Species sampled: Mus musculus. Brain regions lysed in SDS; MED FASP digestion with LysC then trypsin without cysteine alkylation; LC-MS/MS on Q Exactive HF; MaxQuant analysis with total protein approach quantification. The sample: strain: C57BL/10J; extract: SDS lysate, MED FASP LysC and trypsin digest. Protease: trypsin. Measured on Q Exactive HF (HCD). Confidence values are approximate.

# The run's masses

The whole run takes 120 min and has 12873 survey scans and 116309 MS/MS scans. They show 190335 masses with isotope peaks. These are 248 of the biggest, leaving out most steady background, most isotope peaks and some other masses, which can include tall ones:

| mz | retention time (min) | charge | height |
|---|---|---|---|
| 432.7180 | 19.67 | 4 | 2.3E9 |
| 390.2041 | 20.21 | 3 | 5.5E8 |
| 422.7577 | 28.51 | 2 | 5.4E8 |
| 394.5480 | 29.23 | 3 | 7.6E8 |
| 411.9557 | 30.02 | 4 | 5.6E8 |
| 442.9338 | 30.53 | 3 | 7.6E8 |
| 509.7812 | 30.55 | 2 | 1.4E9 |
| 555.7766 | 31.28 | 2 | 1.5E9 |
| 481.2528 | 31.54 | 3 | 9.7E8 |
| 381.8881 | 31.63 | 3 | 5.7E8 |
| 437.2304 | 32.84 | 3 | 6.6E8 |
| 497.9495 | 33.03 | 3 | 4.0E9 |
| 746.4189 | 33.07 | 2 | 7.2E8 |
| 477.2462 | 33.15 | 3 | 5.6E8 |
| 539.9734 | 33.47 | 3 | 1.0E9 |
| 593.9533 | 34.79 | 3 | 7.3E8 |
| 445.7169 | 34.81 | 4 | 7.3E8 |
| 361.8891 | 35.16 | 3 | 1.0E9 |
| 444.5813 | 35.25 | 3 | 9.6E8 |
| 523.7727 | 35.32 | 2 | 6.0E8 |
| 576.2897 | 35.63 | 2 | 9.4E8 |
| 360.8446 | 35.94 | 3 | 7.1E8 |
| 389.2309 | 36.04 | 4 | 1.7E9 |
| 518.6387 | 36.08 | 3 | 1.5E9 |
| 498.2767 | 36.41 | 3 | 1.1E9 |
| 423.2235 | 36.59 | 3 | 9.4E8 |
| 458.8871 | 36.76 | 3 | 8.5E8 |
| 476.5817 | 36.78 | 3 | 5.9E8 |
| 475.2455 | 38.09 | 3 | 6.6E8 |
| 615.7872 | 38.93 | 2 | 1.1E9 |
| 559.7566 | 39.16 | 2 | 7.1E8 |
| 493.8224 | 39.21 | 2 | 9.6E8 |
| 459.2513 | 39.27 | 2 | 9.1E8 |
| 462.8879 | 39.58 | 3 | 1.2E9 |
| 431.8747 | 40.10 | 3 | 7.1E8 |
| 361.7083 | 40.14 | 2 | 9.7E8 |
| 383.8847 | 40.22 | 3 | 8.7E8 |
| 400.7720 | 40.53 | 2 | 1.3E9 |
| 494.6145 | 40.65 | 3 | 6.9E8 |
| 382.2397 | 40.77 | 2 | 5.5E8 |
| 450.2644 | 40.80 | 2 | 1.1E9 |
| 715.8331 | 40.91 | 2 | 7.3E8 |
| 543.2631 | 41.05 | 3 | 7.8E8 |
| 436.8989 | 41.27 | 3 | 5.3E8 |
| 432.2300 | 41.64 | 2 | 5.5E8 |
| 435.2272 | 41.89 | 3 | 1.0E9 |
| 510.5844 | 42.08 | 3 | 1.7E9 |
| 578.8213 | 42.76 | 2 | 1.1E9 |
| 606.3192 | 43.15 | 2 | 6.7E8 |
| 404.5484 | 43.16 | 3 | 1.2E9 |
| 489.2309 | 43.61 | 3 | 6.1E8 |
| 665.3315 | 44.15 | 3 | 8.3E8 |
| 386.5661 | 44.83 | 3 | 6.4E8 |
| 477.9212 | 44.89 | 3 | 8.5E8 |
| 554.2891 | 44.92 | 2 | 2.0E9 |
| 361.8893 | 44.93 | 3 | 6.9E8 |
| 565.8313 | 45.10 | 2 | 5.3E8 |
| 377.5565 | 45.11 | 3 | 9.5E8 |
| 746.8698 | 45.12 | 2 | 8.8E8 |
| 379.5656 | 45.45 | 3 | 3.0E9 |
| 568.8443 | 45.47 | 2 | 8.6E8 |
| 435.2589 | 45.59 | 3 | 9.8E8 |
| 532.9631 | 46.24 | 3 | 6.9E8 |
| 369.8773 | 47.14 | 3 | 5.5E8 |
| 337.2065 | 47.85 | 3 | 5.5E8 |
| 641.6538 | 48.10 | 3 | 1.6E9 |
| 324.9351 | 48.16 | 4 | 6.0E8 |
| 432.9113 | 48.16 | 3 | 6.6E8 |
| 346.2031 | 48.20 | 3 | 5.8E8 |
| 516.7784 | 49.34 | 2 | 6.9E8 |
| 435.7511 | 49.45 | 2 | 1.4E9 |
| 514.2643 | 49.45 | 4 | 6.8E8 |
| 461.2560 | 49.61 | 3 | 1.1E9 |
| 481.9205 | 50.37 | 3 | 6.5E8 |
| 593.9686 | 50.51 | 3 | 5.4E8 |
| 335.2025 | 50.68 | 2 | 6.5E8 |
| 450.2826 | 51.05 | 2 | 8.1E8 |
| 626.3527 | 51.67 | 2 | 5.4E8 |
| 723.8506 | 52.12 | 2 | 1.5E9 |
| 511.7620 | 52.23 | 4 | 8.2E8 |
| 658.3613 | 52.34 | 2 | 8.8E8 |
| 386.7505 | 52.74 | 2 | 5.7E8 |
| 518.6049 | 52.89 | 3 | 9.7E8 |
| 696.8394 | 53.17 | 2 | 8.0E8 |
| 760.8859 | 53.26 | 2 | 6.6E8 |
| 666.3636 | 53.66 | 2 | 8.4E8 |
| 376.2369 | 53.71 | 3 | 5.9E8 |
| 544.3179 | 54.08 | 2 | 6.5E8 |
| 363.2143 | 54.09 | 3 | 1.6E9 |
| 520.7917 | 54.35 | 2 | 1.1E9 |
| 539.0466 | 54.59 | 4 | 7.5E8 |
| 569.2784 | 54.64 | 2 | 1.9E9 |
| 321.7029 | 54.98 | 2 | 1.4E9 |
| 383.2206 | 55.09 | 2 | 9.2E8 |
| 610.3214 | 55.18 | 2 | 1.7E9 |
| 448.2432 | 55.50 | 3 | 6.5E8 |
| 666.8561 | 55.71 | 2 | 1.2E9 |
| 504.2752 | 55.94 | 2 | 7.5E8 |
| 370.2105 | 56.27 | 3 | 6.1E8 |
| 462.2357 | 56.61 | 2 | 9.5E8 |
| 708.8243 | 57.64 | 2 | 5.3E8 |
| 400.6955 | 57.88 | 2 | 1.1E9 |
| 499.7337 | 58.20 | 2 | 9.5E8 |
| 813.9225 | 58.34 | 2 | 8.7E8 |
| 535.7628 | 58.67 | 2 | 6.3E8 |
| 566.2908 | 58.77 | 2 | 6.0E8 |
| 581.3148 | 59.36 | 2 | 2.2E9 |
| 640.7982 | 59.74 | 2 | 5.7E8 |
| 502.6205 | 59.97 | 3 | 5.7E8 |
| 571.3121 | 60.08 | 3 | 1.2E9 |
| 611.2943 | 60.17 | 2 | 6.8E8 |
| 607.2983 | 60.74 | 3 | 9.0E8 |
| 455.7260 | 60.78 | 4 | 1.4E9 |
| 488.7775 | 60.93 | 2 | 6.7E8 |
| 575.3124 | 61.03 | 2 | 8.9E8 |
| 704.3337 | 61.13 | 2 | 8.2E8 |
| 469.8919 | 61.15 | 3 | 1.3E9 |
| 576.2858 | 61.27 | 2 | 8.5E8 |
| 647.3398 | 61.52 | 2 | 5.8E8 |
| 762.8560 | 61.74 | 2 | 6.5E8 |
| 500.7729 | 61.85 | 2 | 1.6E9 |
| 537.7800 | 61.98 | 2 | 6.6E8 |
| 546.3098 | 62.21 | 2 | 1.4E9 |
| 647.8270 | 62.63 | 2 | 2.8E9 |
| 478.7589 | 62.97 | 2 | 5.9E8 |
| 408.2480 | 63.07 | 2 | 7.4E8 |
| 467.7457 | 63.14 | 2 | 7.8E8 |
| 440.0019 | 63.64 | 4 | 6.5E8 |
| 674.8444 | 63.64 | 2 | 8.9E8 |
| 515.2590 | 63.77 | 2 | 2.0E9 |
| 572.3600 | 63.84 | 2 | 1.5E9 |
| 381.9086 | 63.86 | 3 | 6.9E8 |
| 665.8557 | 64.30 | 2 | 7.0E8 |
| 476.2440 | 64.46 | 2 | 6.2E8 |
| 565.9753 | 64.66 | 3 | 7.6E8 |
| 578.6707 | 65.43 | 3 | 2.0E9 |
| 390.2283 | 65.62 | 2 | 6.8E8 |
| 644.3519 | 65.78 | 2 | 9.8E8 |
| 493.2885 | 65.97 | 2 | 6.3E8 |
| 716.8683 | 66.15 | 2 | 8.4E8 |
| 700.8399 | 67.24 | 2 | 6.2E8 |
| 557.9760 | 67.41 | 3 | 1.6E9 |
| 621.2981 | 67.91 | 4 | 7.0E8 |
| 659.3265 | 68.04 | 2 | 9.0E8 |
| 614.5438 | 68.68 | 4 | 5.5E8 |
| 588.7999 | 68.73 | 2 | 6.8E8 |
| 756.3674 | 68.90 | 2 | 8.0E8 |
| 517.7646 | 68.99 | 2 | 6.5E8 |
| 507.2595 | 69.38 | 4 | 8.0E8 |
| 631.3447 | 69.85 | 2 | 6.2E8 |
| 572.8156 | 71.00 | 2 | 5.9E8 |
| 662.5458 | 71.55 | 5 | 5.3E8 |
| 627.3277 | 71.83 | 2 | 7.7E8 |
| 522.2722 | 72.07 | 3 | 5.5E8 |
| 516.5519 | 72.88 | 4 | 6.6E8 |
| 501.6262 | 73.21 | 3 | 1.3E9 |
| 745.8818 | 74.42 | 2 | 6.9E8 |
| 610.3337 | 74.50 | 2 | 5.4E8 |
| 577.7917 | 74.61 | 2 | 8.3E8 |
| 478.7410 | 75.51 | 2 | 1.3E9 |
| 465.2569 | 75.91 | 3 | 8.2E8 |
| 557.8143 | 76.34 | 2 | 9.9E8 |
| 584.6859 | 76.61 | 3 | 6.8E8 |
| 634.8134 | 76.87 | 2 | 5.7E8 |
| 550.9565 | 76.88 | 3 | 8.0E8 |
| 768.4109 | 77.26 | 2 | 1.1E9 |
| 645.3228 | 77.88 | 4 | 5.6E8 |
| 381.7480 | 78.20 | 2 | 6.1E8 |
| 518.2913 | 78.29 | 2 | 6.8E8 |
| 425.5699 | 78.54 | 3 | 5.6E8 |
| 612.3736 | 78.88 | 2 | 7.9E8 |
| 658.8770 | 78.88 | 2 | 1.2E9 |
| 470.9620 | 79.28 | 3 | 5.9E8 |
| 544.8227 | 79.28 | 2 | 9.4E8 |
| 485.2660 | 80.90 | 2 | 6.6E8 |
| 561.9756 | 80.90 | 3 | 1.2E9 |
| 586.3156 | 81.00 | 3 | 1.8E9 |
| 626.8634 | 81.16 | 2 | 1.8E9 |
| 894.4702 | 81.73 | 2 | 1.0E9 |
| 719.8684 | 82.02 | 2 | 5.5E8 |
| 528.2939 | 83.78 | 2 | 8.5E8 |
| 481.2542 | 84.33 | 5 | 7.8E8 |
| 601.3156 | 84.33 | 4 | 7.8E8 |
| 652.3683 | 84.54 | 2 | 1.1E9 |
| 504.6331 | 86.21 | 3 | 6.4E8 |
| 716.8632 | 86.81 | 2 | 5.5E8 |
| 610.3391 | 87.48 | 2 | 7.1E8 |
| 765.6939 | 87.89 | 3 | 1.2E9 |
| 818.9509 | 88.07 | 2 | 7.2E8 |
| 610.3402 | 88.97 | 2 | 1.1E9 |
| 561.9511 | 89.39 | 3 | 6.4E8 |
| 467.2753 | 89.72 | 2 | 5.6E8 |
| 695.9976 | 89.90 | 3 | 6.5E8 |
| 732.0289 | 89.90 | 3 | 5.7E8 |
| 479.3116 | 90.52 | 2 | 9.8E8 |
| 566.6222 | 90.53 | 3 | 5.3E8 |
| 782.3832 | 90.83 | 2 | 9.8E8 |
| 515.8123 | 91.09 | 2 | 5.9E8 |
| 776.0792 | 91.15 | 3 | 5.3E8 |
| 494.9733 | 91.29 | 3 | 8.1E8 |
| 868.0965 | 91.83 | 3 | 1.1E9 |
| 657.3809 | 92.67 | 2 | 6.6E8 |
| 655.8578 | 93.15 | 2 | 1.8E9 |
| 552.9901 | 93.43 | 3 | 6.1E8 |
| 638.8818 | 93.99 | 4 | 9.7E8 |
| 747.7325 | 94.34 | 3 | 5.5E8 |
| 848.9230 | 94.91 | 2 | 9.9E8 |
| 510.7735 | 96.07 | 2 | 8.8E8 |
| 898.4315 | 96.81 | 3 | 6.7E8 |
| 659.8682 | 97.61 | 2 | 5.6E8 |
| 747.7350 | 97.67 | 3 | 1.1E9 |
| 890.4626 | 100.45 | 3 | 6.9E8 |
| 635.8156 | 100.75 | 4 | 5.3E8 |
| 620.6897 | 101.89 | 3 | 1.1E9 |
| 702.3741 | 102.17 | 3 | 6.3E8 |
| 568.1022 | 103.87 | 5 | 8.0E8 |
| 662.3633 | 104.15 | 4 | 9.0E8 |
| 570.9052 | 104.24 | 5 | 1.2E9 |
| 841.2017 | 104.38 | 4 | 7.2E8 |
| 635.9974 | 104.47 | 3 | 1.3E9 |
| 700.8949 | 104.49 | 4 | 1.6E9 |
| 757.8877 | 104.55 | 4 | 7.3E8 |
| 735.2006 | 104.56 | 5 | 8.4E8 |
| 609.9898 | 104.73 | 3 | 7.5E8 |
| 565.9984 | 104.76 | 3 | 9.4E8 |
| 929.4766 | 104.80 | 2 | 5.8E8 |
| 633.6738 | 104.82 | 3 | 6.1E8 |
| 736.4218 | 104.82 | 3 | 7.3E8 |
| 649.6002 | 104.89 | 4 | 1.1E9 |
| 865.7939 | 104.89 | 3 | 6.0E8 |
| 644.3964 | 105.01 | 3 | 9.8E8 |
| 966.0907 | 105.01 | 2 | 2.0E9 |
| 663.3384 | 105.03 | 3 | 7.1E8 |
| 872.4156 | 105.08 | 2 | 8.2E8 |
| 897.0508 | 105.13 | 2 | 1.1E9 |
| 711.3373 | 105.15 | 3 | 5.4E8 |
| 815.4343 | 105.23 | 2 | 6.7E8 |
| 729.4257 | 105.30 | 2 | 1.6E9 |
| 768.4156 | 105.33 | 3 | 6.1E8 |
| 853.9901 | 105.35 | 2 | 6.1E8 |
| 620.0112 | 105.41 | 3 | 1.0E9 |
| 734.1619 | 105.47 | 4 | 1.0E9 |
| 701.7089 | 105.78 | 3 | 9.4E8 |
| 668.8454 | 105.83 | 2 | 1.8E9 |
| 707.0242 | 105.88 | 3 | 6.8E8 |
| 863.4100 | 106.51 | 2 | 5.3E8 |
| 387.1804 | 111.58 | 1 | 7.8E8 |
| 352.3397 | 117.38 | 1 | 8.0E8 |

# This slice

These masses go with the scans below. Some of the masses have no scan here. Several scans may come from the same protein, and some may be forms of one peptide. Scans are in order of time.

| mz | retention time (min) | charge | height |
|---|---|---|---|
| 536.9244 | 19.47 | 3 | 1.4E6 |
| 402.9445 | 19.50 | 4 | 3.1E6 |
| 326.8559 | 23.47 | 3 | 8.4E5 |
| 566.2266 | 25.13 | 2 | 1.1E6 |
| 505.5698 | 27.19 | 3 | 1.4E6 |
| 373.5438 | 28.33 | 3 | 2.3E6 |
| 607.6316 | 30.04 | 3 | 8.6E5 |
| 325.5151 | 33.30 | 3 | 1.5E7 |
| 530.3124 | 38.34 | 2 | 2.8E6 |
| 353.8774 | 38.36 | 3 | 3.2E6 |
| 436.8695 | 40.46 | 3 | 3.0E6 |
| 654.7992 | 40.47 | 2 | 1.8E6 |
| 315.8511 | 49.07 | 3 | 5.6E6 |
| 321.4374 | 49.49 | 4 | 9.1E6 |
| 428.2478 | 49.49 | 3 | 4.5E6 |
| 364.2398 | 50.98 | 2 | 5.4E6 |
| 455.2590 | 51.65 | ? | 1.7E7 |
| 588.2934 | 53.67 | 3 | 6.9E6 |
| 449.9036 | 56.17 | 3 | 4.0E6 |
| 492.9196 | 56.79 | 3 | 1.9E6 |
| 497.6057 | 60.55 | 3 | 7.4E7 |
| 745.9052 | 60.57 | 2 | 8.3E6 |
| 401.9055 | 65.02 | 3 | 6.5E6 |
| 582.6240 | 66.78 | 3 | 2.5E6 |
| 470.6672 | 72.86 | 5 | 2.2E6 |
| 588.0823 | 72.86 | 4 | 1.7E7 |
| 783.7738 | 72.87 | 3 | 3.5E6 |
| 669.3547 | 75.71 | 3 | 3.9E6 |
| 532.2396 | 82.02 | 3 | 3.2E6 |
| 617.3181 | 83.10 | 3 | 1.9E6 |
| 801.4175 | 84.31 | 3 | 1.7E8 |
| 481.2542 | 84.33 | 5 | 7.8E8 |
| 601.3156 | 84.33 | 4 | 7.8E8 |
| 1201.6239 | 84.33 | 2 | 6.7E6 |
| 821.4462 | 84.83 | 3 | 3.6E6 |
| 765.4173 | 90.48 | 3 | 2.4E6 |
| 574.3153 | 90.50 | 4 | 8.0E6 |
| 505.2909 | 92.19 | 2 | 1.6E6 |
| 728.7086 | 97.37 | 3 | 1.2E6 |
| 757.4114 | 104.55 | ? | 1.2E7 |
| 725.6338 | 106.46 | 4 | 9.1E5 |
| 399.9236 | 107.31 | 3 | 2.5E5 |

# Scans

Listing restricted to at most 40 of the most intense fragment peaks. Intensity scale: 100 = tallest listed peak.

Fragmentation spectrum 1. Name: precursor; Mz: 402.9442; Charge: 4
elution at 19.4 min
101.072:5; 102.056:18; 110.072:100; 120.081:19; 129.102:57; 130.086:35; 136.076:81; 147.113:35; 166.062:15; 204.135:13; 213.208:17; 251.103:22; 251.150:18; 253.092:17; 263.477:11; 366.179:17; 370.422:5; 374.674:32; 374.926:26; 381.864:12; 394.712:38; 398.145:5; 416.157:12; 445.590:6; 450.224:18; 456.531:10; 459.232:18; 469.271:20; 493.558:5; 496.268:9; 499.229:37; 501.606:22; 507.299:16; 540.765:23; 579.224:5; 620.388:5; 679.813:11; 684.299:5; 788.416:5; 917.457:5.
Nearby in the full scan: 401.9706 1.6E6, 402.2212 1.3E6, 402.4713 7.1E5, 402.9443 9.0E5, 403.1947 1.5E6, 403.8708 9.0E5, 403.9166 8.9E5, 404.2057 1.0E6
Interpretation: IHDYYEHRYQGK, probability 99%
Fragment matches:
101.072,immonium Q
102.056,immonium E
110.072,immonium H
129.102,y1-H2O
130.086,y1-NH3
136.076,immonium Y
147.113,y1
204.135,y2
251.150,b2
253.092,int HD
263.477,y6^3+
366.179,b3
374.674,y11^4+
374.926,y11^4+ isotope
394.712,y6^2+
416.157,int HDY
450.224,y7-H2O^2+
459.232,y7^2+
499.229,y11^3+
540.765,y8^2+
579.224,int HDYY
679.813,y10^2+
788.416,y6
917.457,y7

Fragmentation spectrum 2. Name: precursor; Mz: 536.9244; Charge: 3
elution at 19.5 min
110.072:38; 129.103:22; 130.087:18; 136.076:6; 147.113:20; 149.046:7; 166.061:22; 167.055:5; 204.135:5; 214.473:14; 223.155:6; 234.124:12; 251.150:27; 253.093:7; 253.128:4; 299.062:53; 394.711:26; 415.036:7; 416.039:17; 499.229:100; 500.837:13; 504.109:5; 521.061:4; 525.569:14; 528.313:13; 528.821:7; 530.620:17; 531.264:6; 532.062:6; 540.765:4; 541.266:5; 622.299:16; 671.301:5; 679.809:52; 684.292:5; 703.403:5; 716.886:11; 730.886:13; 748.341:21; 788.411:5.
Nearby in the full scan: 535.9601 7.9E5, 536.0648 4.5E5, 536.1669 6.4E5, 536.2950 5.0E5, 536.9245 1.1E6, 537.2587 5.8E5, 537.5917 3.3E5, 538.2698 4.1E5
Same neutral mass as scan 1, at another charge and at about the same time. Shared peaks include scan 1's b2, y1, y2, y6, y6^2+, y8^2+, y10^2+ and y11^3+.
Interpretation: IHDYYEHRYQGK, probability 99%
Fragment matches:
110.072,immonium H
129.103,y1-H2O
130.087,y1-NH3
136.076,immonium Y
147.113,y1
204.135,y2
223.155,a2
251.150,b2
394.711,y6^2+
499.229,y11^3+
540.765,y8^2+
541.266,y8^2+ isotope
622.299,y9^2+
671.301,y10-NH3^2+
679.809,y10^2+
748.341,y11^2+
788.411,y6

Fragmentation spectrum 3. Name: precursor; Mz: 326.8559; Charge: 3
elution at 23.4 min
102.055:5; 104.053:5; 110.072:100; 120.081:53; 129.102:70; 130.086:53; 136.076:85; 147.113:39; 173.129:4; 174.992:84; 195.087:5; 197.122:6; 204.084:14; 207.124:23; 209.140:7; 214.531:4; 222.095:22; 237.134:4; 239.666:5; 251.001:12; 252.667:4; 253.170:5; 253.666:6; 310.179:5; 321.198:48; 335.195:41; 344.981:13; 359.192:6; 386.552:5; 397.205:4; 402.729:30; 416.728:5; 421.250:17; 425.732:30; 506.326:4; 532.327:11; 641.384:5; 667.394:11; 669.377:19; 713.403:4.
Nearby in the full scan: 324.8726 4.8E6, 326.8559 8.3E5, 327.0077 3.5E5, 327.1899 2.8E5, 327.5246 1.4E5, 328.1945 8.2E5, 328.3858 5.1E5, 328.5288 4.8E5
Interpretation: HVRLYYK, probability 99%
Fragment matches:
110.072,immonium H
129.102,y1-H2O
130.086,y1-NH3
136.076,immonium Y
147.113,y1
197.122,b3^2+
209.140,a2
237.134,b2
253.666,b4^2+
310.179,y2
335.195,b5^2+
416.728,b6^2+
421.250,y6^2+
506.326,b4
532.327,int VRLY
669.377,b5

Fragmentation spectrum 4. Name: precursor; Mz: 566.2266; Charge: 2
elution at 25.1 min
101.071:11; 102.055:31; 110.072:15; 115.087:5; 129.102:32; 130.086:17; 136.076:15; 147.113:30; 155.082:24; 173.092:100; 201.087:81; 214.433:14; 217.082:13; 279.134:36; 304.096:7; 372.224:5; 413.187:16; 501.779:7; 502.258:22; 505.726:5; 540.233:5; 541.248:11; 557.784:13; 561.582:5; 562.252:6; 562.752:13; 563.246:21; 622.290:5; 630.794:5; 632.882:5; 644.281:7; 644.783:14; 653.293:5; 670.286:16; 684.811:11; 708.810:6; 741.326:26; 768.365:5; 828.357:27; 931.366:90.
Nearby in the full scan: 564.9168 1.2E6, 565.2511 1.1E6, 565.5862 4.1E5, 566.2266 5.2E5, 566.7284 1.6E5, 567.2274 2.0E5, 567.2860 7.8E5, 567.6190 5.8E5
Interpretation: AECSAEQCYK, probability 99%
Fragment matches:
101.071,immonium Q
102.055,immonium E
129.102,y1-H2O
130.086,y1-NH3
136.076,immonium Y
147.113,y1
173.092,a2
201.087,b2
304.096,b3
413.187,y3
541.248,y4
670.286,y5
741.326,y6
828.357,y7
931.366,y8

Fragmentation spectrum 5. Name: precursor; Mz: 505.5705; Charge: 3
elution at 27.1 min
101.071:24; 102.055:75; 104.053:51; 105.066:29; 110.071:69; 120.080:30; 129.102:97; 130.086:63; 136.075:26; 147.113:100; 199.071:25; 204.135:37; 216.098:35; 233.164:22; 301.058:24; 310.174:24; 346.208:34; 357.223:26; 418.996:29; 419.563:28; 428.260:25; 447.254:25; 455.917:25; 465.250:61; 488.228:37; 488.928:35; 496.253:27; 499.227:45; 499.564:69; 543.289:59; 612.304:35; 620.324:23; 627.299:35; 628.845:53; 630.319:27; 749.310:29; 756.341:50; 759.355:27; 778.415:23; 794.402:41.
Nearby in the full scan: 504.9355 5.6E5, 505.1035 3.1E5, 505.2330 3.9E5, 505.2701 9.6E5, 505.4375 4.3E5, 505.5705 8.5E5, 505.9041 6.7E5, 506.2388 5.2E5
Interpretation: RSIADSEESETYK, probability 99%
Fragment matches:
102.055,immonium E
129.102,y1-H2O
130.086,y1-NH3
136.075,immonium Y
147.113,y1
310.174,y2
357.223,b3
428.260,b4
488.228,b9^2+
499.564,precursor-H2O^3+
543.289,b5
612.304,b6-H2O
627.299,y5
630.319,b6
756.341,y6
759.355,b7

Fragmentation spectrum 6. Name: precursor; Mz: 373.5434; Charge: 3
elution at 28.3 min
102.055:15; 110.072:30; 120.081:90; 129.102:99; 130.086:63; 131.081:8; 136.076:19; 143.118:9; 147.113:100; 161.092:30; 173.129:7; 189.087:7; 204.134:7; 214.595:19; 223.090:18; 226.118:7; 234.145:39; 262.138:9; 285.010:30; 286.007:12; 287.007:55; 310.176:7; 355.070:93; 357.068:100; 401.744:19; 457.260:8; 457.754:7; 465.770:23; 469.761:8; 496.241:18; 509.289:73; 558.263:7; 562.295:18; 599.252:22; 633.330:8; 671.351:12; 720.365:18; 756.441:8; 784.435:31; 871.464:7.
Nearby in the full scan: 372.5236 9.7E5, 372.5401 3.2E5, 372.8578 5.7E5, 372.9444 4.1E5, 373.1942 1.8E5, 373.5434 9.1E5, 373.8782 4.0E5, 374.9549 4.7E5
Interpretation: TSQARDLLSK, probability 90%
Fragment matches:
129.102,y1-H2O
130.086,y1-NH3
147.113,y1
161.092,a2
189.087,b2
234.145,y2
401.744,y7^2+
457.260,y8-NH3^2+
465.770,y8^2+
509.289,y9^2+

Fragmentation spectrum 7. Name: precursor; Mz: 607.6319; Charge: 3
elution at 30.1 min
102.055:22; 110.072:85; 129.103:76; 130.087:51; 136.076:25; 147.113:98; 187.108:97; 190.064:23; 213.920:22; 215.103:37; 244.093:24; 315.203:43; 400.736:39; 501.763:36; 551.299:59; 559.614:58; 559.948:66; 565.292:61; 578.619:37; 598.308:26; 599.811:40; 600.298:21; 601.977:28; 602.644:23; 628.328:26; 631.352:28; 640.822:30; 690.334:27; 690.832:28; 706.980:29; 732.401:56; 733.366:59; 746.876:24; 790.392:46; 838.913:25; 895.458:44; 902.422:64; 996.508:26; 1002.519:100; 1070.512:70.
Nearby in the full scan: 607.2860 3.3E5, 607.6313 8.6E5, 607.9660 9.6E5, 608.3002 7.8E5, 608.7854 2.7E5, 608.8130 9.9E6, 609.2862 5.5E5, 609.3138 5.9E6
Interpretation: SGPSLHREYGSTSSIDK, probability 90%
Fragment matches:
102.055,immonium E
110.072,immonium H
129.103,y1-H2O
130.087,y1-NH3
136.076,immonium Y
147.113,y1
559.614,y15^3+
559.948,y15^3+ isotope
578.619,y16^3+
690.334,y12^2+
690.832,y12^2+ isotope
746.876,y13^2+
790.392,y14^2+
838.913,y15^2+

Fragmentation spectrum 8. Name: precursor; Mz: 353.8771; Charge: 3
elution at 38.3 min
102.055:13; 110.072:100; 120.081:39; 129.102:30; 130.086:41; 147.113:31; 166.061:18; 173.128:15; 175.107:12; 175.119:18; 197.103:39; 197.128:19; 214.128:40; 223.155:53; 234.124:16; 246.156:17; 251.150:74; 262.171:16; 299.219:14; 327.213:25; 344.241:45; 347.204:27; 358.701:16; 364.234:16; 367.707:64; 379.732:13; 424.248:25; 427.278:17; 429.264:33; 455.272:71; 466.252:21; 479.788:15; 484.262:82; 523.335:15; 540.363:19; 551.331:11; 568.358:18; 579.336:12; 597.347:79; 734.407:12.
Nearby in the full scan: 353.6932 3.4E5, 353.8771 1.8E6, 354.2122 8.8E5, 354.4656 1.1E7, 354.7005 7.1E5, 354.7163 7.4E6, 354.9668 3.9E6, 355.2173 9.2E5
Interpretation: TTVGRILGDK, probability 90%
Fragment matches:
129.102,y1-H2O
130.086,y1-NH3
147.113,y1
175.107,a2
379.732,y7^2+
429.264,y8^2+
479.788,y9^2+
Probably co-isolated: GRLQILHIHTAR, 4+, precursor 354.47. Ions: y1 175.119, b2 214.128, y2 246.156, b3 327.213, y3 347.204, b4 455.272, y4 484.262, b5 568.358, y5 597.347, y6 734.407

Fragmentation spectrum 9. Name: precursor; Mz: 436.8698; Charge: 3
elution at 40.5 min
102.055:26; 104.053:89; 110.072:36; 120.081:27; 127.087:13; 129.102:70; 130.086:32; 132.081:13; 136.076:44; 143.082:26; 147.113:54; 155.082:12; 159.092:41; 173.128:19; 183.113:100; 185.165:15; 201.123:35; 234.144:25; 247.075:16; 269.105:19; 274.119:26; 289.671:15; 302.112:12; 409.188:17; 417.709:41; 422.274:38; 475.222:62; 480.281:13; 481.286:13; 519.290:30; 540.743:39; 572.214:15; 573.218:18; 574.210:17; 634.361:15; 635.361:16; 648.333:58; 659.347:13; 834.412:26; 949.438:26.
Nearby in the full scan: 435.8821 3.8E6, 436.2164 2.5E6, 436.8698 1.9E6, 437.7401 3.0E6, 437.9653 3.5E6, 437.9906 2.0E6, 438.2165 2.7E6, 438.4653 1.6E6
Interpretation: EVMDWEERSK, probability 99%
Fragment matches:
102.055,a1
104.053,immonium M
129.102,y1-H2O
130.086,y1-NH3
147.113,y1
159.092,immonium W
201.123,a2
234.144,y2
247.075,int MD
274.119,int DW-CO
302.112,int DW
417.709,y6^2+
475.222,y7^2+
519.290,y4
540.743,y8^2+
648.333,y5
834.412,y6
949.438,y7

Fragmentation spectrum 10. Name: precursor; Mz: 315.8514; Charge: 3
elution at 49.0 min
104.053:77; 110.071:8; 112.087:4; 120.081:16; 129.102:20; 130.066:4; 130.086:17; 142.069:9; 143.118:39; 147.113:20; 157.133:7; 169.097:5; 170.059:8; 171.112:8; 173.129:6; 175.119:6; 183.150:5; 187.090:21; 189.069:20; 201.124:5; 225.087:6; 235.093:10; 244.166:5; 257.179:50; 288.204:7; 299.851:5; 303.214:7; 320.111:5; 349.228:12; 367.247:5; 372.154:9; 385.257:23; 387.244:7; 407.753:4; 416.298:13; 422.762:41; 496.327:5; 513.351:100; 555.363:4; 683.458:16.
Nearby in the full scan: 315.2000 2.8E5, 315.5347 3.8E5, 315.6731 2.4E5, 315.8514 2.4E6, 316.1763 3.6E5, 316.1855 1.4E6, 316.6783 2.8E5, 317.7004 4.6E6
Interpretation: MMGIPIRK, probability 99%
Fragment matches:
104.053,immonium M
112.087,immonium R-NH3
129.102,y1-H2O
130.086,y1-NH3
143.118,int GI-CO
147.113,y1
171.112,int GI
189.069,int MG
235.093,a2
257.179,y4^2+
303.214,y2
320.111,b3
367.247,int PIR
407.753,y7^2+
416.298,y3
496.327,y4-NH3
513.351,y4
683.458,y6

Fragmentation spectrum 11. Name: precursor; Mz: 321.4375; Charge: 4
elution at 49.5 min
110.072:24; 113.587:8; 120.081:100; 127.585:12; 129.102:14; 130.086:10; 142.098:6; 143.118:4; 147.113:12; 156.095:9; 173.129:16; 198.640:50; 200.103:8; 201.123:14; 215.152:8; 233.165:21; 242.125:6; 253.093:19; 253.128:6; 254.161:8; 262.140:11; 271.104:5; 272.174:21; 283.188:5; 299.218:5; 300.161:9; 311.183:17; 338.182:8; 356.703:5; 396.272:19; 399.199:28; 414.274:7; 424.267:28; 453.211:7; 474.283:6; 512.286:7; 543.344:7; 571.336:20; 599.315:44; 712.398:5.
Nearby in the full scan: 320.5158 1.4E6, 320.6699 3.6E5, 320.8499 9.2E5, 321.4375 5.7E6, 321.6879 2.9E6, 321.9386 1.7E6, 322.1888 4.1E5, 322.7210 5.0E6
Interpretation: PRGLFISIHDK, probability 99%
Fragment matches:
110.072,immonium H
120.081,immonium F
127.585,b2^2+
129.102,y1-H2O
130.086,y1-NH3
147.113,y1
156.095,b3^2+
173.129,int IS-CO
200.103,y3^2+
201.123,int IS
253.093,int HD
254.161,b2
262.140,y2
283.188,a3
300.161,y5^2+
311.183,b3
338.182,int SIH
356.703,y6^2+
396.272,a4
399.199,y3
424.267,b4
453.211,int SIHD
474.283,int RGLF
512.286,y4
543.344,a5
571.336,b5
599.315,y5
712.398,y6

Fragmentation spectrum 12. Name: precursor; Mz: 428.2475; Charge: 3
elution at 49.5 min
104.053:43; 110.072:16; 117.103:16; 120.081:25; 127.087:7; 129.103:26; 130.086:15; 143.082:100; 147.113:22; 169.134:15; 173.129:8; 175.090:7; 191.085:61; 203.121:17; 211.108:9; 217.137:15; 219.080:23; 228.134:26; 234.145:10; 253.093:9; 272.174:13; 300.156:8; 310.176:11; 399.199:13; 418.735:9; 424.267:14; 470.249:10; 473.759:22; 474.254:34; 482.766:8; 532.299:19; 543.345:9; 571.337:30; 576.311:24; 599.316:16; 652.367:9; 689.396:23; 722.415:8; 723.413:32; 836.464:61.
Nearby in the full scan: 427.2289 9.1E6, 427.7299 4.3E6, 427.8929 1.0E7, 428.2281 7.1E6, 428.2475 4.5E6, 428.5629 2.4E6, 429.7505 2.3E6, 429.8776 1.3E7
Same neutral mass as scan 11, in a different charge state and at about the same time. Recurring here: scan 11's b4, b5, y1, y3 and y5.
Interpretation: PRGLFISIHDK, probability 99%
Fragment matches:
110.072,immonium H
120.081,immonium F
129.103,y1-H2O
130.086,y1-NH3
147.113,y1
399.199,y3
424.267,b4
543.345,a5
571.337,b5
599.316,y5

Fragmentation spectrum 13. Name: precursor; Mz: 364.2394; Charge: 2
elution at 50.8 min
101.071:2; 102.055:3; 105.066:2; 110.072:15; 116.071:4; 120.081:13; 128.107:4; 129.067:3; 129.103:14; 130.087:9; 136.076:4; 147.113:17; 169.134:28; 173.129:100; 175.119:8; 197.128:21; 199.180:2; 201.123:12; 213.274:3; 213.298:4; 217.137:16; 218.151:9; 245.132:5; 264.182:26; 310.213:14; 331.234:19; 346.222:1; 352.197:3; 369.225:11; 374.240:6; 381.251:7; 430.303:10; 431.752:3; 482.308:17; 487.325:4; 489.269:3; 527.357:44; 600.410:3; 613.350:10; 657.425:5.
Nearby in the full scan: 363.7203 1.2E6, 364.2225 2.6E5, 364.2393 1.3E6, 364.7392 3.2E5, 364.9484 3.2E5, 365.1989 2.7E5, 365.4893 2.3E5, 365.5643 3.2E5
Interpretation: SIPVLAK, probability 90%
Fragment matches:
129.103,y1-H2O
130.087,y1-NH3
147.113,y1
169.134,int PV-CO
173.129,a2
197.128,int PV
201.123,b2
218.151,y2
264.182,y5^2+
310.213,int IPV
331.234,y3
381.251,int PVLA
430.303,y4
527.357,y5

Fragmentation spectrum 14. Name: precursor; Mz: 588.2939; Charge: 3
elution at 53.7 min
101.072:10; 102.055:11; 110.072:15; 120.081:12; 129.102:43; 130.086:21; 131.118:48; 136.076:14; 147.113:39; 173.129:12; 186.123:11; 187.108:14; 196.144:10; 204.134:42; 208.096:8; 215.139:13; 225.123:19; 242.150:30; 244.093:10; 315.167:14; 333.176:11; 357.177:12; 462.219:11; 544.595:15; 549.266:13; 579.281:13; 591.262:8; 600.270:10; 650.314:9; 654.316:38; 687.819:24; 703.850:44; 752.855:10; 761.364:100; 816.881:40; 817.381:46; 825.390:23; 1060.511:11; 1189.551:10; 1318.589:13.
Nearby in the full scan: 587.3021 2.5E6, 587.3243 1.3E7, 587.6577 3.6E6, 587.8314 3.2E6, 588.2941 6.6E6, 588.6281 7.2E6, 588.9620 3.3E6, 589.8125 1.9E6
Interpretation: LQDVGNERFLEEEGK, probability 99%
Fragment matches:
101.072,immonium Q
102.055,immonium E
120.081,immonium F
129.102,y1-H2O
130.086,y1-NH3
147.113,y1
186.123,y2-H2O
187.108,y2-NH3
204.134,y2
225.123,b2-NH3
242.150,b2
244.093,int QD
315.167,y3-H2O
333.176,y3
357.177,b3
462.219,y4
591.262,y5
654.316,y11^2+
703.850,y12^2+
752.855,y13-NH3^2+
761.364,y13^2+
816.881,y14-NH3^2+
817.381,y14-NH3^2+ isotope
825.390,y14^2+

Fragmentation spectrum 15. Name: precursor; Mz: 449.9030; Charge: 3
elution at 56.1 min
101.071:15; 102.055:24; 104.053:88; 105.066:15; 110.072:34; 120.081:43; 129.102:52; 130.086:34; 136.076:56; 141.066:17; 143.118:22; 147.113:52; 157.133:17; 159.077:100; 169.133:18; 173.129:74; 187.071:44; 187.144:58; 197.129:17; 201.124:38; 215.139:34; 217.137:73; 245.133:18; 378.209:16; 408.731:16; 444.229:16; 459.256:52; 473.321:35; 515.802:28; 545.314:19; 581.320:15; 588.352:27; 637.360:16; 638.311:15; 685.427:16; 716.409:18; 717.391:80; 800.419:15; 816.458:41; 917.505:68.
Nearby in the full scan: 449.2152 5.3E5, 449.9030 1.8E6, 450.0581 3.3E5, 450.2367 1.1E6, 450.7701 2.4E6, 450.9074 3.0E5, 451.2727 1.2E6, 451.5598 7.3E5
Interpretation: DAMITVEDGIRK, probability 99%
Fragment matches:
102.055,immonium E
104.053,immonium M
129.102,y1-H2O
130.086,y1-NH3
147.113,y1
159.077,a2
173.129,int TV-CO
187.071,b2
187.144,int IT-CO
197.129,int IT-H2O
201.124,int TV
215.139,int IT
217.137,int MI-CO
245.133,int MI
408.731,y7^2+
444.229,precursor-NH3^3+
459.256,y8^2+
473.321,y4
515.802,y9^2+
581.320,y10^2+
588.352,y5
717.391,y6
816.458,y7
917.505,y8

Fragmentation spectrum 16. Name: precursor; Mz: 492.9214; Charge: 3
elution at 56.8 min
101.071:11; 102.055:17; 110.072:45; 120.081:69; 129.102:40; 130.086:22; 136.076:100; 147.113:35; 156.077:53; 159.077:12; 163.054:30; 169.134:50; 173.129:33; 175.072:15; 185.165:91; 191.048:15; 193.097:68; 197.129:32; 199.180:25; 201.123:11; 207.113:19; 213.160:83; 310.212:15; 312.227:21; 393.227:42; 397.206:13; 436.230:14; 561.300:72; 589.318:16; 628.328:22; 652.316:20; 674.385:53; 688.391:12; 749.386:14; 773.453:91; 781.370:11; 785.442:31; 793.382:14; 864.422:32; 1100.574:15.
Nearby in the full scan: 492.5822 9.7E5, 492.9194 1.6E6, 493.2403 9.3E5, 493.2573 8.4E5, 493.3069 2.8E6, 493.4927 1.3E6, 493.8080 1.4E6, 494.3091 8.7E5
Interpretation: SCPVLIASTAHYSK, probability 90%
Fragment matches:
110.072,immonium H
129.102,y1-H2O
130.086,y1-NH3
136.076,immonium Y
147.113,y1
163.054,a2
191.048,b2
310.212,int PVL
397.206,y3
793.382,y7
864.422,y8
Probably co-isolated: LVVLGSGGVGK, 2+, precursor 493.31. Ions: b2 213.160, b3 312.227, y7 561.300, y8 674.385, y9 773.453

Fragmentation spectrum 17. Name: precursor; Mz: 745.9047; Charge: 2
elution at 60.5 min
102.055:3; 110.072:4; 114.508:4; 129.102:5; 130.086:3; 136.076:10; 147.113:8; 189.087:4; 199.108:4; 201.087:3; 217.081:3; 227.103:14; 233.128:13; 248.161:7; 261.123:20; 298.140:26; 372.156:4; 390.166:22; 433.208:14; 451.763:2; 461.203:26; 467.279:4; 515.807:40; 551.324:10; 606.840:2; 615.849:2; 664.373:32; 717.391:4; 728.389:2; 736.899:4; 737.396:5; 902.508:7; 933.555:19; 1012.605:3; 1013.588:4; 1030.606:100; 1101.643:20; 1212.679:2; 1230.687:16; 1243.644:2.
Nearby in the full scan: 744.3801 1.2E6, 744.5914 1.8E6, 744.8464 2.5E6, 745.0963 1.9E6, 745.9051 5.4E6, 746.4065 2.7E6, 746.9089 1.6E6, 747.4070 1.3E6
Interpretation: YPEAPPSVRFVTK, probability 99%
Fragment matches:
102.055,immonium E
129.102,y1-H2O
130.086,y1-NH3
136.076,immonium Y
147.113,y1
199.108,int PE-CO
201.087,int EA
227.103,int PE
233.128,a2
248.161,y2
261.123,b2
298.140,int PEA
372.156,b3-H2O
390.166,b3
433.208,a4
461.203,b4
467.279,y8^2+
515.807,y9^2+
551.324,y10^2+
606.840,y11-H2O^2+
615.849,y11^2+
664.373,y12^2+
736.899,precursor-H2O^2+
737.396,precursor-NH3^2+
933.555,y8
1013.588,y9-NH3
1030.606,y9
1101.643,y10
1212.679,y11-H2O
1230.687,y11
1243.644,b11

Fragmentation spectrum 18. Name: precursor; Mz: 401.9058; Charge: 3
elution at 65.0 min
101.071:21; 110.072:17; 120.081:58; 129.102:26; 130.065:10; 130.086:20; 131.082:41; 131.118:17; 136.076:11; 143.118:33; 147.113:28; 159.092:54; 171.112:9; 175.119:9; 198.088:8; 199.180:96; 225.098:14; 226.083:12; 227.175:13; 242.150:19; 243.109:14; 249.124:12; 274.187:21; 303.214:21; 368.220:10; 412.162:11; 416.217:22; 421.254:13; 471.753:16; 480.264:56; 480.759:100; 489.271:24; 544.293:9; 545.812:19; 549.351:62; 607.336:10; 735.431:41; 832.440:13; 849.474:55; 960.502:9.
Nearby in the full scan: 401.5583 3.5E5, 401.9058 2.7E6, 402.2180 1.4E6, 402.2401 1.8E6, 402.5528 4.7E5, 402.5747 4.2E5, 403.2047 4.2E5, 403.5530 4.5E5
Interpretation: LIQNWFVRK, probability 99%
Fragment matches:
101.071,immonium Q
120.081,immonium F
129.102,y1-H2O
130.086,y1-NH3
147.113,y1
159.092,immonium W
199.180,a2
227.175,b2
242.150,int IQ
243.109,int QN
303.214,y2
368.220,y5^2+
480.759,y7-NH3^2+
489.271,y7^2+
545.812,y8^2+
549.351,y4
735.431,y5
832.440,y6-NH3
849.474,y6
960.502,y7-NH3

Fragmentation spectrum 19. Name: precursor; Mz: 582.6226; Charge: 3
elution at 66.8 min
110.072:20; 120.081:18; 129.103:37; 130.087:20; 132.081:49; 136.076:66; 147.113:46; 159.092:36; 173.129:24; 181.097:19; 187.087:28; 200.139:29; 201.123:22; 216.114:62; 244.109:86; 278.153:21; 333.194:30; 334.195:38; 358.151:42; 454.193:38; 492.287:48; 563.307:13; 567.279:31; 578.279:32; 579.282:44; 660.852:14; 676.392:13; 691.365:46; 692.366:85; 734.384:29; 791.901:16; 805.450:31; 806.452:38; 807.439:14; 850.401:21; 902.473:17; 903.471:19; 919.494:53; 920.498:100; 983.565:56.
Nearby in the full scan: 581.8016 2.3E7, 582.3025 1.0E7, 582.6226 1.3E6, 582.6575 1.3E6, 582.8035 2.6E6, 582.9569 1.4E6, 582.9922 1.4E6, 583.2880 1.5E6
Interpretation: YDFVARNSSELSVMK, probability 90%
Fragment matches:
120.081,immonium F
129.103,y1-H2O
130.087,y1-NH3
136.076,immonium Y
147.113,y1
278.153,y2
660.852,y12^2+
734.384,y13^2+
791.901,y14^2+

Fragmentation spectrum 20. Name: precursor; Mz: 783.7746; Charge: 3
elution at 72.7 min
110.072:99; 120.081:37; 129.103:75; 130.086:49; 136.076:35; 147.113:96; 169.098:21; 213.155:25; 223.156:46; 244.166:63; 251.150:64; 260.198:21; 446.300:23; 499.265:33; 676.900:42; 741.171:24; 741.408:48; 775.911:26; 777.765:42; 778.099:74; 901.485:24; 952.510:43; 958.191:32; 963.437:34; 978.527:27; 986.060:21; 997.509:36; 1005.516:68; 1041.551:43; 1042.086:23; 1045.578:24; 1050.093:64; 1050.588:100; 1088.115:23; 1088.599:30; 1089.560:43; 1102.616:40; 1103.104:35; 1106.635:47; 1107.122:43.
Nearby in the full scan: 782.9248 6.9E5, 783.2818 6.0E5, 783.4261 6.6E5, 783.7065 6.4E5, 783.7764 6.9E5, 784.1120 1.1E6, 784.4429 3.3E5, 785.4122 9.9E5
Interpretation: HLQEGRLYPPLNTIRDVSLK, probability 90%
Fragment matches:
110.072,immonium H
129.103,y1-H2O
130.086,y1-NH3
136.076,immonium Y
147.113,y1
223.156,a2
251.150,b2
260.198,y2
446.300,y4
499.265,b8^2+
676.900,y12^2+
777.765,precursor-H2O^3+
778.099,precursor-NH3^3+
952.510,b16^2+
986.060,y17^2+
997.509,b8
1045.578,b18^2+
1050.093,y18^2+
1050.588,y18^2+ isotope
1106.635,y19^2+

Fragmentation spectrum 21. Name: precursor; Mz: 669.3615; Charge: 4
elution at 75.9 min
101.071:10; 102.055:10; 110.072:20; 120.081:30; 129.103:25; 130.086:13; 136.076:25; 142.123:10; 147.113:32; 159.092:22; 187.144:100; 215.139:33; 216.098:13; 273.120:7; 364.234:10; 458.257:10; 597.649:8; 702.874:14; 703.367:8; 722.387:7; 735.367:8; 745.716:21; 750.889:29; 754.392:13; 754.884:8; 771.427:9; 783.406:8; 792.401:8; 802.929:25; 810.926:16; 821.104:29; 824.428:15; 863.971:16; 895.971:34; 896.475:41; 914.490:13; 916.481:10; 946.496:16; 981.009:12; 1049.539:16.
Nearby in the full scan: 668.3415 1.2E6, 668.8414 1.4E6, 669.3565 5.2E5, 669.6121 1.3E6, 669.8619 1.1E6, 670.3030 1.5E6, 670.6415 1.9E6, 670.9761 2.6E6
Interpretation: unassigned

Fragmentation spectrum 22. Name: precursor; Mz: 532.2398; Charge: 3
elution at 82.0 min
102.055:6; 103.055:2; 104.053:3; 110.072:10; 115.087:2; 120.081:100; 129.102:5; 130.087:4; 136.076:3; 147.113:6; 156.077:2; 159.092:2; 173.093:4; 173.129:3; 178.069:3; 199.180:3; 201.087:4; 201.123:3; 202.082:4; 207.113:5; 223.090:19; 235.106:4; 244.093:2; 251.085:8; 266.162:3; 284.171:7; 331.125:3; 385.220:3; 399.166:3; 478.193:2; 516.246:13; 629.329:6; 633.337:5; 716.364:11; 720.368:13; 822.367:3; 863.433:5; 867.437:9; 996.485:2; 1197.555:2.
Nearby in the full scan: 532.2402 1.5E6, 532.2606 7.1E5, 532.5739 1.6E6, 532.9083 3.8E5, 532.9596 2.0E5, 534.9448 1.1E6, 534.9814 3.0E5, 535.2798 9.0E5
Interpretation: FCFSNEFSTFTHK, probability 99%
Fragment matches:
102.055,immonium E
110.072,immonium H
120.081,immonium F
129.102,y1-H2O
130.087,y1-NH3
147.113,y1
202.082,int SN
207.113,int FS-CO
223.090,a2
235.106,int FS
244.093,int NE
251.085,b2
266.162,y2-H2O
284.171,y2
331.125,int SNE
385.220,y3
478.193,int FSNE
633.337,y5
720.368,y6
867.437,y7
996.485,y8
1197.555,y10

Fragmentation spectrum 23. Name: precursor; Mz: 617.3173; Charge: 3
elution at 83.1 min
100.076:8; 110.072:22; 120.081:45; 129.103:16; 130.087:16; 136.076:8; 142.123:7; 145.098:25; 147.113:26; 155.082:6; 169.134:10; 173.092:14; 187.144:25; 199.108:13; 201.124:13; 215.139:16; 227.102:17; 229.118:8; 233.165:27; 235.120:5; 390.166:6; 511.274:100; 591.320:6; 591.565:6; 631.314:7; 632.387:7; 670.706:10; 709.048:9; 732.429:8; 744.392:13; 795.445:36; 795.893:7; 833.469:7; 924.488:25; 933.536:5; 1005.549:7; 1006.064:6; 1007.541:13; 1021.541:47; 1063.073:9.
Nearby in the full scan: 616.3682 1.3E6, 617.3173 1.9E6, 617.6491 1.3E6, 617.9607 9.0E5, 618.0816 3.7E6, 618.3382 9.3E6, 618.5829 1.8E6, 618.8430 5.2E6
Interpretation: FICASNQNHVLTDFIK, probability 60% or EEELKDVQNMNFLLK, probability 5% or none of these, probability 35%
Another sequence also explains some of the peaks.
Fragment matches, assuming the first:
110.072,immonium H
120.081,immonium F
129.103,y1-H2O
130.087,y1-NH3
147.113,y1
233.165,a2

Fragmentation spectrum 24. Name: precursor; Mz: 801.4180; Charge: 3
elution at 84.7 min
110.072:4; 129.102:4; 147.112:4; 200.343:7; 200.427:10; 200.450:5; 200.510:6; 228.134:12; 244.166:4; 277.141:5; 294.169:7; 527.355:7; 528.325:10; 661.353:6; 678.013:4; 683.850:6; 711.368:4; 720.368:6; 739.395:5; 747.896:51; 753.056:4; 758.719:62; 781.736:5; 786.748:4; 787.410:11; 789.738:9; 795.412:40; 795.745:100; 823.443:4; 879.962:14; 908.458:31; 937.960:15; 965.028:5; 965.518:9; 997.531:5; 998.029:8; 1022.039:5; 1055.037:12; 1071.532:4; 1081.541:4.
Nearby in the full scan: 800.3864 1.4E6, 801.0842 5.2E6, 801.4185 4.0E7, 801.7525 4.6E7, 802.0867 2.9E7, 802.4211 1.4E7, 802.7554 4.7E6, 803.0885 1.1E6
Interpretation: INMNGINNSSGMVDARSIPVLAK with an M+1 precursor, probability 90%
Fragment matches:
129.102,y1-H2O
147.112,y1
228.134,b2
527.355,y5
795.412,precursor-NH3^3+
795.745,precursor-NH3^3+ isotope
879.962,y17^2+
937.960,b18^2+
965.028,y19^2+
1022.039,y20^2+

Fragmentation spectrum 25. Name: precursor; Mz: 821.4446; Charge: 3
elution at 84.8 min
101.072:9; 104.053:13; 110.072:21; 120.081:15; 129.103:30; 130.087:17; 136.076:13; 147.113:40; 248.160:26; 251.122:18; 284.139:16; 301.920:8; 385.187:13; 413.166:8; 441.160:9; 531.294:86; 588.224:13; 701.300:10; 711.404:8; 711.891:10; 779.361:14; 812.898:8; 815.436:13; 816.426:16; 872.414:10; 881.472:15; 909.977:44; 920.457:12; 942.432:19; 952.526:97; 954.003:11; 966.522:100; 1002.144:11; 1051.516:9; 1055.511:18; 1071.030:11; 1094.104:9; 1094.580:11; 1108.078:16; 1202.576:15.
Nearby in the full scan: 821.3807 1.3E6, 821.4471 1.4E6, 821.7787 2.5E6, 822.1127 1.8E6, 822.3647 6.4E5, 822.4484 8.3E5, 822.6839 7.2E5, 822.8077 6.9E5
Interpretation: (ac)-SRSRQPPLVTGISPNEGIPWTK, probability 90%
Fragment matches:
101.072,immonium Q
129.103,y1-H2O
130.087,y1-NH3
147.113,y1
248.160,y2
284.139,int PW
385.187,int PWT
531.294,y4
711.404,b13^2+
815.436,precursor-H2O^3+
881.472,b16^2+
909.977,b17^2+
966.522,b18^2+
1108.078,b20^2+

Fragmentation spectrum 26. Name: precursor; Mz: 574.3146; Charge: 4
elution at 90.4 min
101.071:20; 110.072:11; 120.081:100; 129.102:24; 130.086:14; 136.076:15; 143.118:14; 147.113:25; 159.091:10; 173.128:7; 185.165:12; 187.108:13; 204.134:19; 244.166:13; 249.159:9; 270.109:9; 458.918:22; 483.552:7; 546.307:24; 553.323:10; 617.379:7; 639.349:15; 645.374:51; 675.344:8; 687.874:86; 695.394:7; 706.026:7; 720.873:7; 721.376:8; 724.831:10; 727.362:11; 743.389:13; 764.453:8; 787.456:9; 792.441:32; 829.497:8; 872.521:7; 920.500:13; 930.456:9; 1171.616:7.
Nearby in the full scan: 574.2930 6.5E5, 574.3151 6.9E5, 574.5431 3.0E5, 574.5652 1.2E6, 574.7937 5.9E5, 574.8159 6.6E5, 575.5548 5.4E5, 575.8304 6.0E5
Interpretation: LRFEVFQPGDYIIREGAVGK, probability 90%
Fragment matches:
101.071,immonium Q
120.081,immonium F
129.102,y1-H2O
130.086,y1-NH3
136.076,immonium Y
147.113,y1
187.108,y2-NH3
204.134,y2
270.109,int PGD
458.918,y13^3+
546.307,b4
553.323,y10^2+
617.379,a5
639.349,y12^2+
645.374,b5
687.874,y13^2+
743.389,y14-NH3^2+
792.441,b6
829.497,y8
920.500,b7

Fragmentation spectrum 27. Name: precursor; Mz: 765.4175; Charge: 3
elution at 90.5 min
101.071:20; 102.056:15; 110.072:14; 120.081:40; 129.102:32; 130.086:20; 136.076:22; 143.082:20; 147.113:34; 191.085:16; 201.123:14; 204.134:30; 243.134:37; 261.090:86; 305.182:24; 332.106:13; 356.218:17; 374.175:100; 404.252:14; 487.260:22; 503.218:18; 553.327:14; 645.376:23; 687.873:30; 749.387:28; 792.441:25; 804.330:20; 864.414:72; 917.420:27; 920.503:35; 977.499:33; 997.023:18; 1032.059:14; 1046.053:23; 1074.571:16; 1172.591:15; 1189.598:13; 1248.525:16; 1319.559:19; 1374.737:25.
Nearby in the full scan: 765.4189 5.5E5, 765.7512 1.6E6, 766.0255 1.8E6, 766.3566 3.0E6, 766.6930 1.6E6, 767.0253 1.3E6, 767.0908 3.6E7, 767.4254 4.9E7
The same neutral mass as scan 26, at another charge and at about the same time. Shared peaks include scan 26's b5, b6, b7, y1, y2, y10^2+ and y13^2+.
Interpretation: LRFEVFQPGDYIIREGAVGK, probability 90%
Fragment matches:
101.071,immonium Q
102.056,immonium E
120.081,immonium F
129.102,y1-H2O
130.086,y1-NH3
136.076,immonium Y
147.113,y1
204.134,y2
553.327,y10^2+
645.376,b5
687.873,y13^2+
792.441,b6
920.503,b7
1046.053,b18^2+
1074.571,b9
1172.591,b10-NH3
1189.598,b10
1374.737,y13

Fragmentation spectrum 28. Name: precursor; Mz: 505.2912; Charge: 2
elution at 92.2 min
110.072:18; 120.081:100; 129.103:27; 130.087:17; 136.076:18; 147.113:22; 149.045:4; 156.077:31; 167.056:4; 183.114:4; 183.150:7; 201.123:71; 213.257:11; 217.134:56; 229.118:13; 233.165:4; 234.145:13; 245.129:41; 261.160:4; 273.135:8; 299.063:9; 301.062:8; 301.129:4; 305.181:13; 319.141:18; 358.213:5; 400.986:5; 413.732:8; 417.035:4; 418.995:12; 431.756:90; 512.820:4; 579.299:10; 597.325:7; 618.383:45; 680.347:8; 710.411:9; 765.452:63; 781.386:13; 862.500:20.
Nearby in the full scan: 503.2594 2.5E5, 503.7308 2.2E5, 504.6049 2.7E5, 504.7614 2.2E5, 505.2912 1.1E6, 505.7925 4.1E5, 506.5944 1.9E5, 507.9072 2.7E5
Interpretation: FPFISLASK, probability 99%
Fragment matches:
120.081,immonium F
129.103,y1-H2O
130.087,y1-NH3
147.113,y1
201.123,y4-NH3^2+
217.134,a2
233.165,int FI-CO
234.145,y2
245.129,b2
261.160,int FI
305.181,y3
358.213,int PFI
431.756,y8^2+
618.383,y6
765.452,y7
862.500,y8

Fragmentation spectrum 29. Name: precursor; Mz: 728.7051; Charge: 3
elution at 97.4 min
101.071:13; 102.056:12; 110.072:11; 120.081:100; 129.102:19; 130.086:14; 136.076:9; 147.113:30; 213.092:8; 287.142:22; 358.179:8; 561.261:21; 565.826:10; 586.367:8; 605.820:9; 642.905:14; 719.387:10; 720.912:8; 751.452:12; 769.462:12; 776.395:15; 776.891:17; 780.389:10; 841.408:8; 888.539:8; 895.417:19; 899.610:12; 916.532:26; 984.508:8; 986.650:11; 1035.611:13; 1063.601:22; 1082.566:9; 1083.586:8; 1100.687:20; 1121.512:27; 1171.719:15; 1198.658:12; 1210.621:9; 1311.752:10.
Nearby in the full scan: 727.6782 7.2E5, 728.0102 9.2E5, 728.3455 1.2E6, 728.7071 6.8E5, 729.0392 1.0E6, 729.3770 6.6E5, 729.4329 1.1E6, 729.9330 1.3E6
Interpretation: ERIAVVTFFPEN(deam)GVSDFQK, probability 90%
Fragment matches:
101.071,immonium Q
102.056,a1
120.081,immonium F
129.102,y1-H2O
130.086,y1-NH3
147.113,y1
561.261,y10^2+
751.452,b7-H2O
769.462,b7
780.389,y7
895.417,y8
916.532,b8
1063.601,b9
1121.512,y10

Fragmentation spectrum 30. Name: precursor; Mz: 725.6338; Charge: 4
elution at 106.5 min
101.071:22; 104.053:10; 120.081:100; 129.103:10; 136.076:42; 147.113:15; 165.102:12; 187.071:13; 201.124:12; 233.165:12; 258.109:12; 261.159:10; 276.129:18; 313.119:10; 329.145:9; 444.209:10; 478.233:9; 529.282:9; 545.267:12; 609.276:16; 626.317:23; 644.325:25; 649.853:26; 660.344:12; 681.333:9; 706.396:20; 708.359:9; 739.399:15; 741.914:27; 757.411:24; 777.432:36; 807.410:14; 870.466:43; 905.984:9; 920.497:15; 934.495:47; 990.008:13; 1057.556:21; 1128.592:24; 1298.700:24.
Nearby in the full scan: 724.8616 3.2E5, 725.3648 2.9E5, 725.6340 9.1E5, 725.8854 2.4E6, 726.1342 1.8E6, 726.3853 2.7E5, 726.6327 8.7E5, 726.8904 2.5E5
Interpretation: LSDQTVLFQGAGEAALGIAHLVVMAMEK, probability 99%
Fragment matches:
101.071,immonium Q
104.053,immonium M
120.081,immonium F
129.103,y1-H2O
147.113,y1
187.071,int GE
201.124,b2
233.165,int LF-CO
258.109,int AGE
261.159,int LF
329.145,int AGEA
444.209,b4
478.233,y4
529.282,y9^2+
609.276,y5
626.317,b6-H2O
644.325,b6
649.853,y12^2+
706.396,y13^2+
739.399,b7-H2O
741.914,y14^2+
757.411,b7
777.432,y15^2+
807.410,y7
870.466,y17^2+
905.984,y18^2+
920.497,y8
934.495,y19^2+
990.008,y20-NH3^2+
1057.556,y9
1128.592,y10
1298.700,y12

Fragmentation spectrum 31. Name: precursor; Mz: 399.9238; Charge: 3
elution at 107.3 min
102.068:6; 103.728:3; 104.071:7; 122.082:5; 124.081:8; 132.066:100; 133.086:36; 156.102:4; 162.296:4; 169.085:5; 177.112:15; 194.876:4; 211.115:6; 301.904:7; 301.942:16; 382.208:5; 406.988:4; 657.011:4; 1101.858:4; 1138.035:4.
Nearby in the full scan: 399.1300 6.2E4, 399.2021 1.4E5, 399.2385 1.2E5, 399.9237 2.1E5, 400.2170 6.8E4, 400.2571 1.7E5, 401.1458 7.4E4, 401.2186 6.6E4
Interpretation: none found

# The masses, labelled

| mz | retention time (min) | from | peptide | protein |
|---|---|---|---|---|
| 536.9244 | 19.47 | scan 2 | IHDYYEHRYQGK | Hcn1 (or a close relative) |
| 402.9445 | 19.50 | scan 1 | IHDYYEHRYQGK | Hcn1 (or a close relative) |
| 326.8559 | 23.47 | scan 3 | HVRLYYK | Thnsl1 |
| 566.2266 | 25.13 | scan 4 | AECSAEQCYK | Me1 |
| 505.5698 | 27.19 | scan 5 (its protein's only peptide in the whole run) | RSIADSEESETYK | Rtf2 (rests on one peptide) |
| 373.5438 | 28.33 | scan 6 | TSQARDLLSK | Mapk9 |
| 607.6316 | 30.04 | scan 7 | SGPSLHREYGSTSSIDK | Sipa1l1 |
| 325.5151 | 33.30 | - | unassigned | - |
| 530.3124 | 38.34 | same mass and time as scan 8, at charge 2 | TTVGRILGDK | Thnsl1 |
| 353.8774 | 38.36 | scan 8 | TTVGRILGDK | Thnsl1 |
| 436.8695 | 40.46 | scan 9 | EVMDWEERSK | Mapk9 |
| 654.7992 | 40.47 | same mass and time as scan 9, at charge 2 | EVMDWEERSK | Mapk9 |
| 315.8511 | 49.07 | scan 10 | MMGIPIRK | Thnsl1 |
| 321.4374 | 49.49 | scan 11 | PRGLFISIHDK | Me1 |
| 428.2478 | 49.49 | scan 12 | PRGLFISIHDK | Me1 |
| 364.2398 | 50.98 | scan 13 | SIPVLAK | Ube2v2 |
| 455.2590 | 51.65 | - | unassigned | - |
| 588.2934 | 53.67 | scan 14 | LQDVGNERFLEEEGK | Thnsl1 |
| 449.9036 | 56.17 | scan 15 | DAMITVEDGIRK | Eps8 |
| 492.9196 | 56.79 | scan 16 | SCPVLIASTAHYSK | Thnsl1 |
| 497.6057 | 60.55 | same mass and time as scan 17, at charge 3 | YPEAPPSVRFVTK | Ube2v2 |
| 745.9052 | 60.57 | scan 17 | YPEAPPSVRFVTK | Ube2v2 |
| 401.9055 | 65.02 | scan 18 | LIQNWFVRK | Thnsl1 |
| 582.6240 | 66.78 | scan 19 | YDFVARNSSELSVMK | Eps8 |
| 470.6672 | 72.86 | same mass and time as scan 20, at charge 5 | HLQEGRLYPPLNTIRDVSLK | a variant or close relative of Me1 |
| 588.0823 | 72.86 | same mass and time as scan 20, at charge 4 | HLQEGRLYPPLNTIRDVSLK | a variant or close relative of Me1 |
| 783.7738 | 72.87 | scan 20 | HLQEGRLYPPLNTIRDVSLK | a variant or close relative of Me1 |
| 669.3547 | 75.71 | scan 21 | unassigned | - |
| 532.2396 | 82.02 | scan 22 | FCFSNEFSTFTHK | Tmed7 |
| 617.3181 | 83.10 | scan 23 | FICASNQNHVLTDFIK (uncertain) | Thnsl1, if the peptide is right |
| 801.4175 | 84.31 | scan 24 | INMNGINNSSGMVDARSIPVLAK with an M+1 precursor | Ube2v2 |
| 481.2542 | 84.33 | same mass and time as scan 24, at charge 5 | INMNGINNSSGMVDARSIPVLAK with an M+1 precursor | Ube2v2 |
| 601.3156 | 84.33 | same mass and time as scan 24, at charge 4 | INMNGINNSSGMVDARSIPVLAK with an M+1 precursor | Ube2v2 |
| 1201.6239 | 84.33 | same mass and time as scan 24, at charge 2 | INMNGINNSSGMVDARSIPVLAK with an M+1 precursor | Ube2v2 |
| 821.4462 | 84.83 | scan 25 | (ac)-SRSRQPPLVTGISPNEGIPWTK | Exoc2 |
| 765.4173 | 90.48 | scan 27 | LRFEVFQPGDYIIREGAVGK | Hcn1 |
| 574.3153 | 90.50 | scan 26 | LRFEVFQPGDYIIREGAVGK | Hcn1 |
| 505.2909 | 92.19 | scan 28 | FPFISLASK | Sipa1l1 |
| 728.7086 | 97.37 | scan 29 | ERIAVVTFFPEN(deam)GVSDFQK | Thnsl1 |
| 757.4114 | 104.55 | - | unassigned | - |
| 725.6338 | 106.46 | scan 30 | LSDQTVLFQGAGEAALGIAHLVVMAMEK | Me1 |
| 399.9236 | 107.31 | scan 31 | unassigned | - |

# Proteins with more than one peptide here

- Scans 1, 2, 26 and 27: 2 peptides of Potassium/sodium hyperpolarization-activated cyclic nucleotide-gated channel 1 (Hcn1, O88704). These scans cover residues 420-431 and 480-499 of its 910 residues. 1 of the peptides could also come from a close relative.
- Scans 3, 8, 10, 14, 16, 18 and 29: 7 peptides of Threonine synthase-like 1 (Thnsl1, Q8BH55). These scans cover residues 69-78, 103-117, 188-194, 399-417, 522-529, 657-670 and 737-745 of its 747 residues. Scan 23 may belong here too.
- Scans 4, 11, 12, 20 and 30: 4 peptides of NADP-dependent malic enzyme (Me1, P06801) or of its close relatives.
- Scans 6 and 9: 2 peptides of Mitogen-activated protein kinase 9 (Mapk9, Q9WTU6). These scans cover residues 291-300 and 359-368 of its 423 residues.
- Scans 7 and 28: 2 peptides of Signal-induced proliferation-associated 1-like protein 1 (Sipa1l1, Q8C0T5). These scans cover residues 198-214 and 832-840 of its 1782 residues.
- Scans 13, 17 and 24: 3 peptides of Ubiquitin-conjugating enzyme E2 variant 2 (Ube2v2, Q9D2M8). These scans cover residues 73-108 of its 145 residues.
- Scans 15 and 19: 2 peptides of Epidermal growth factor receptor kinase substrate 8 (Eps8, Q08509). These scans cover residues 79-90 and 539-553 of its 821 residues.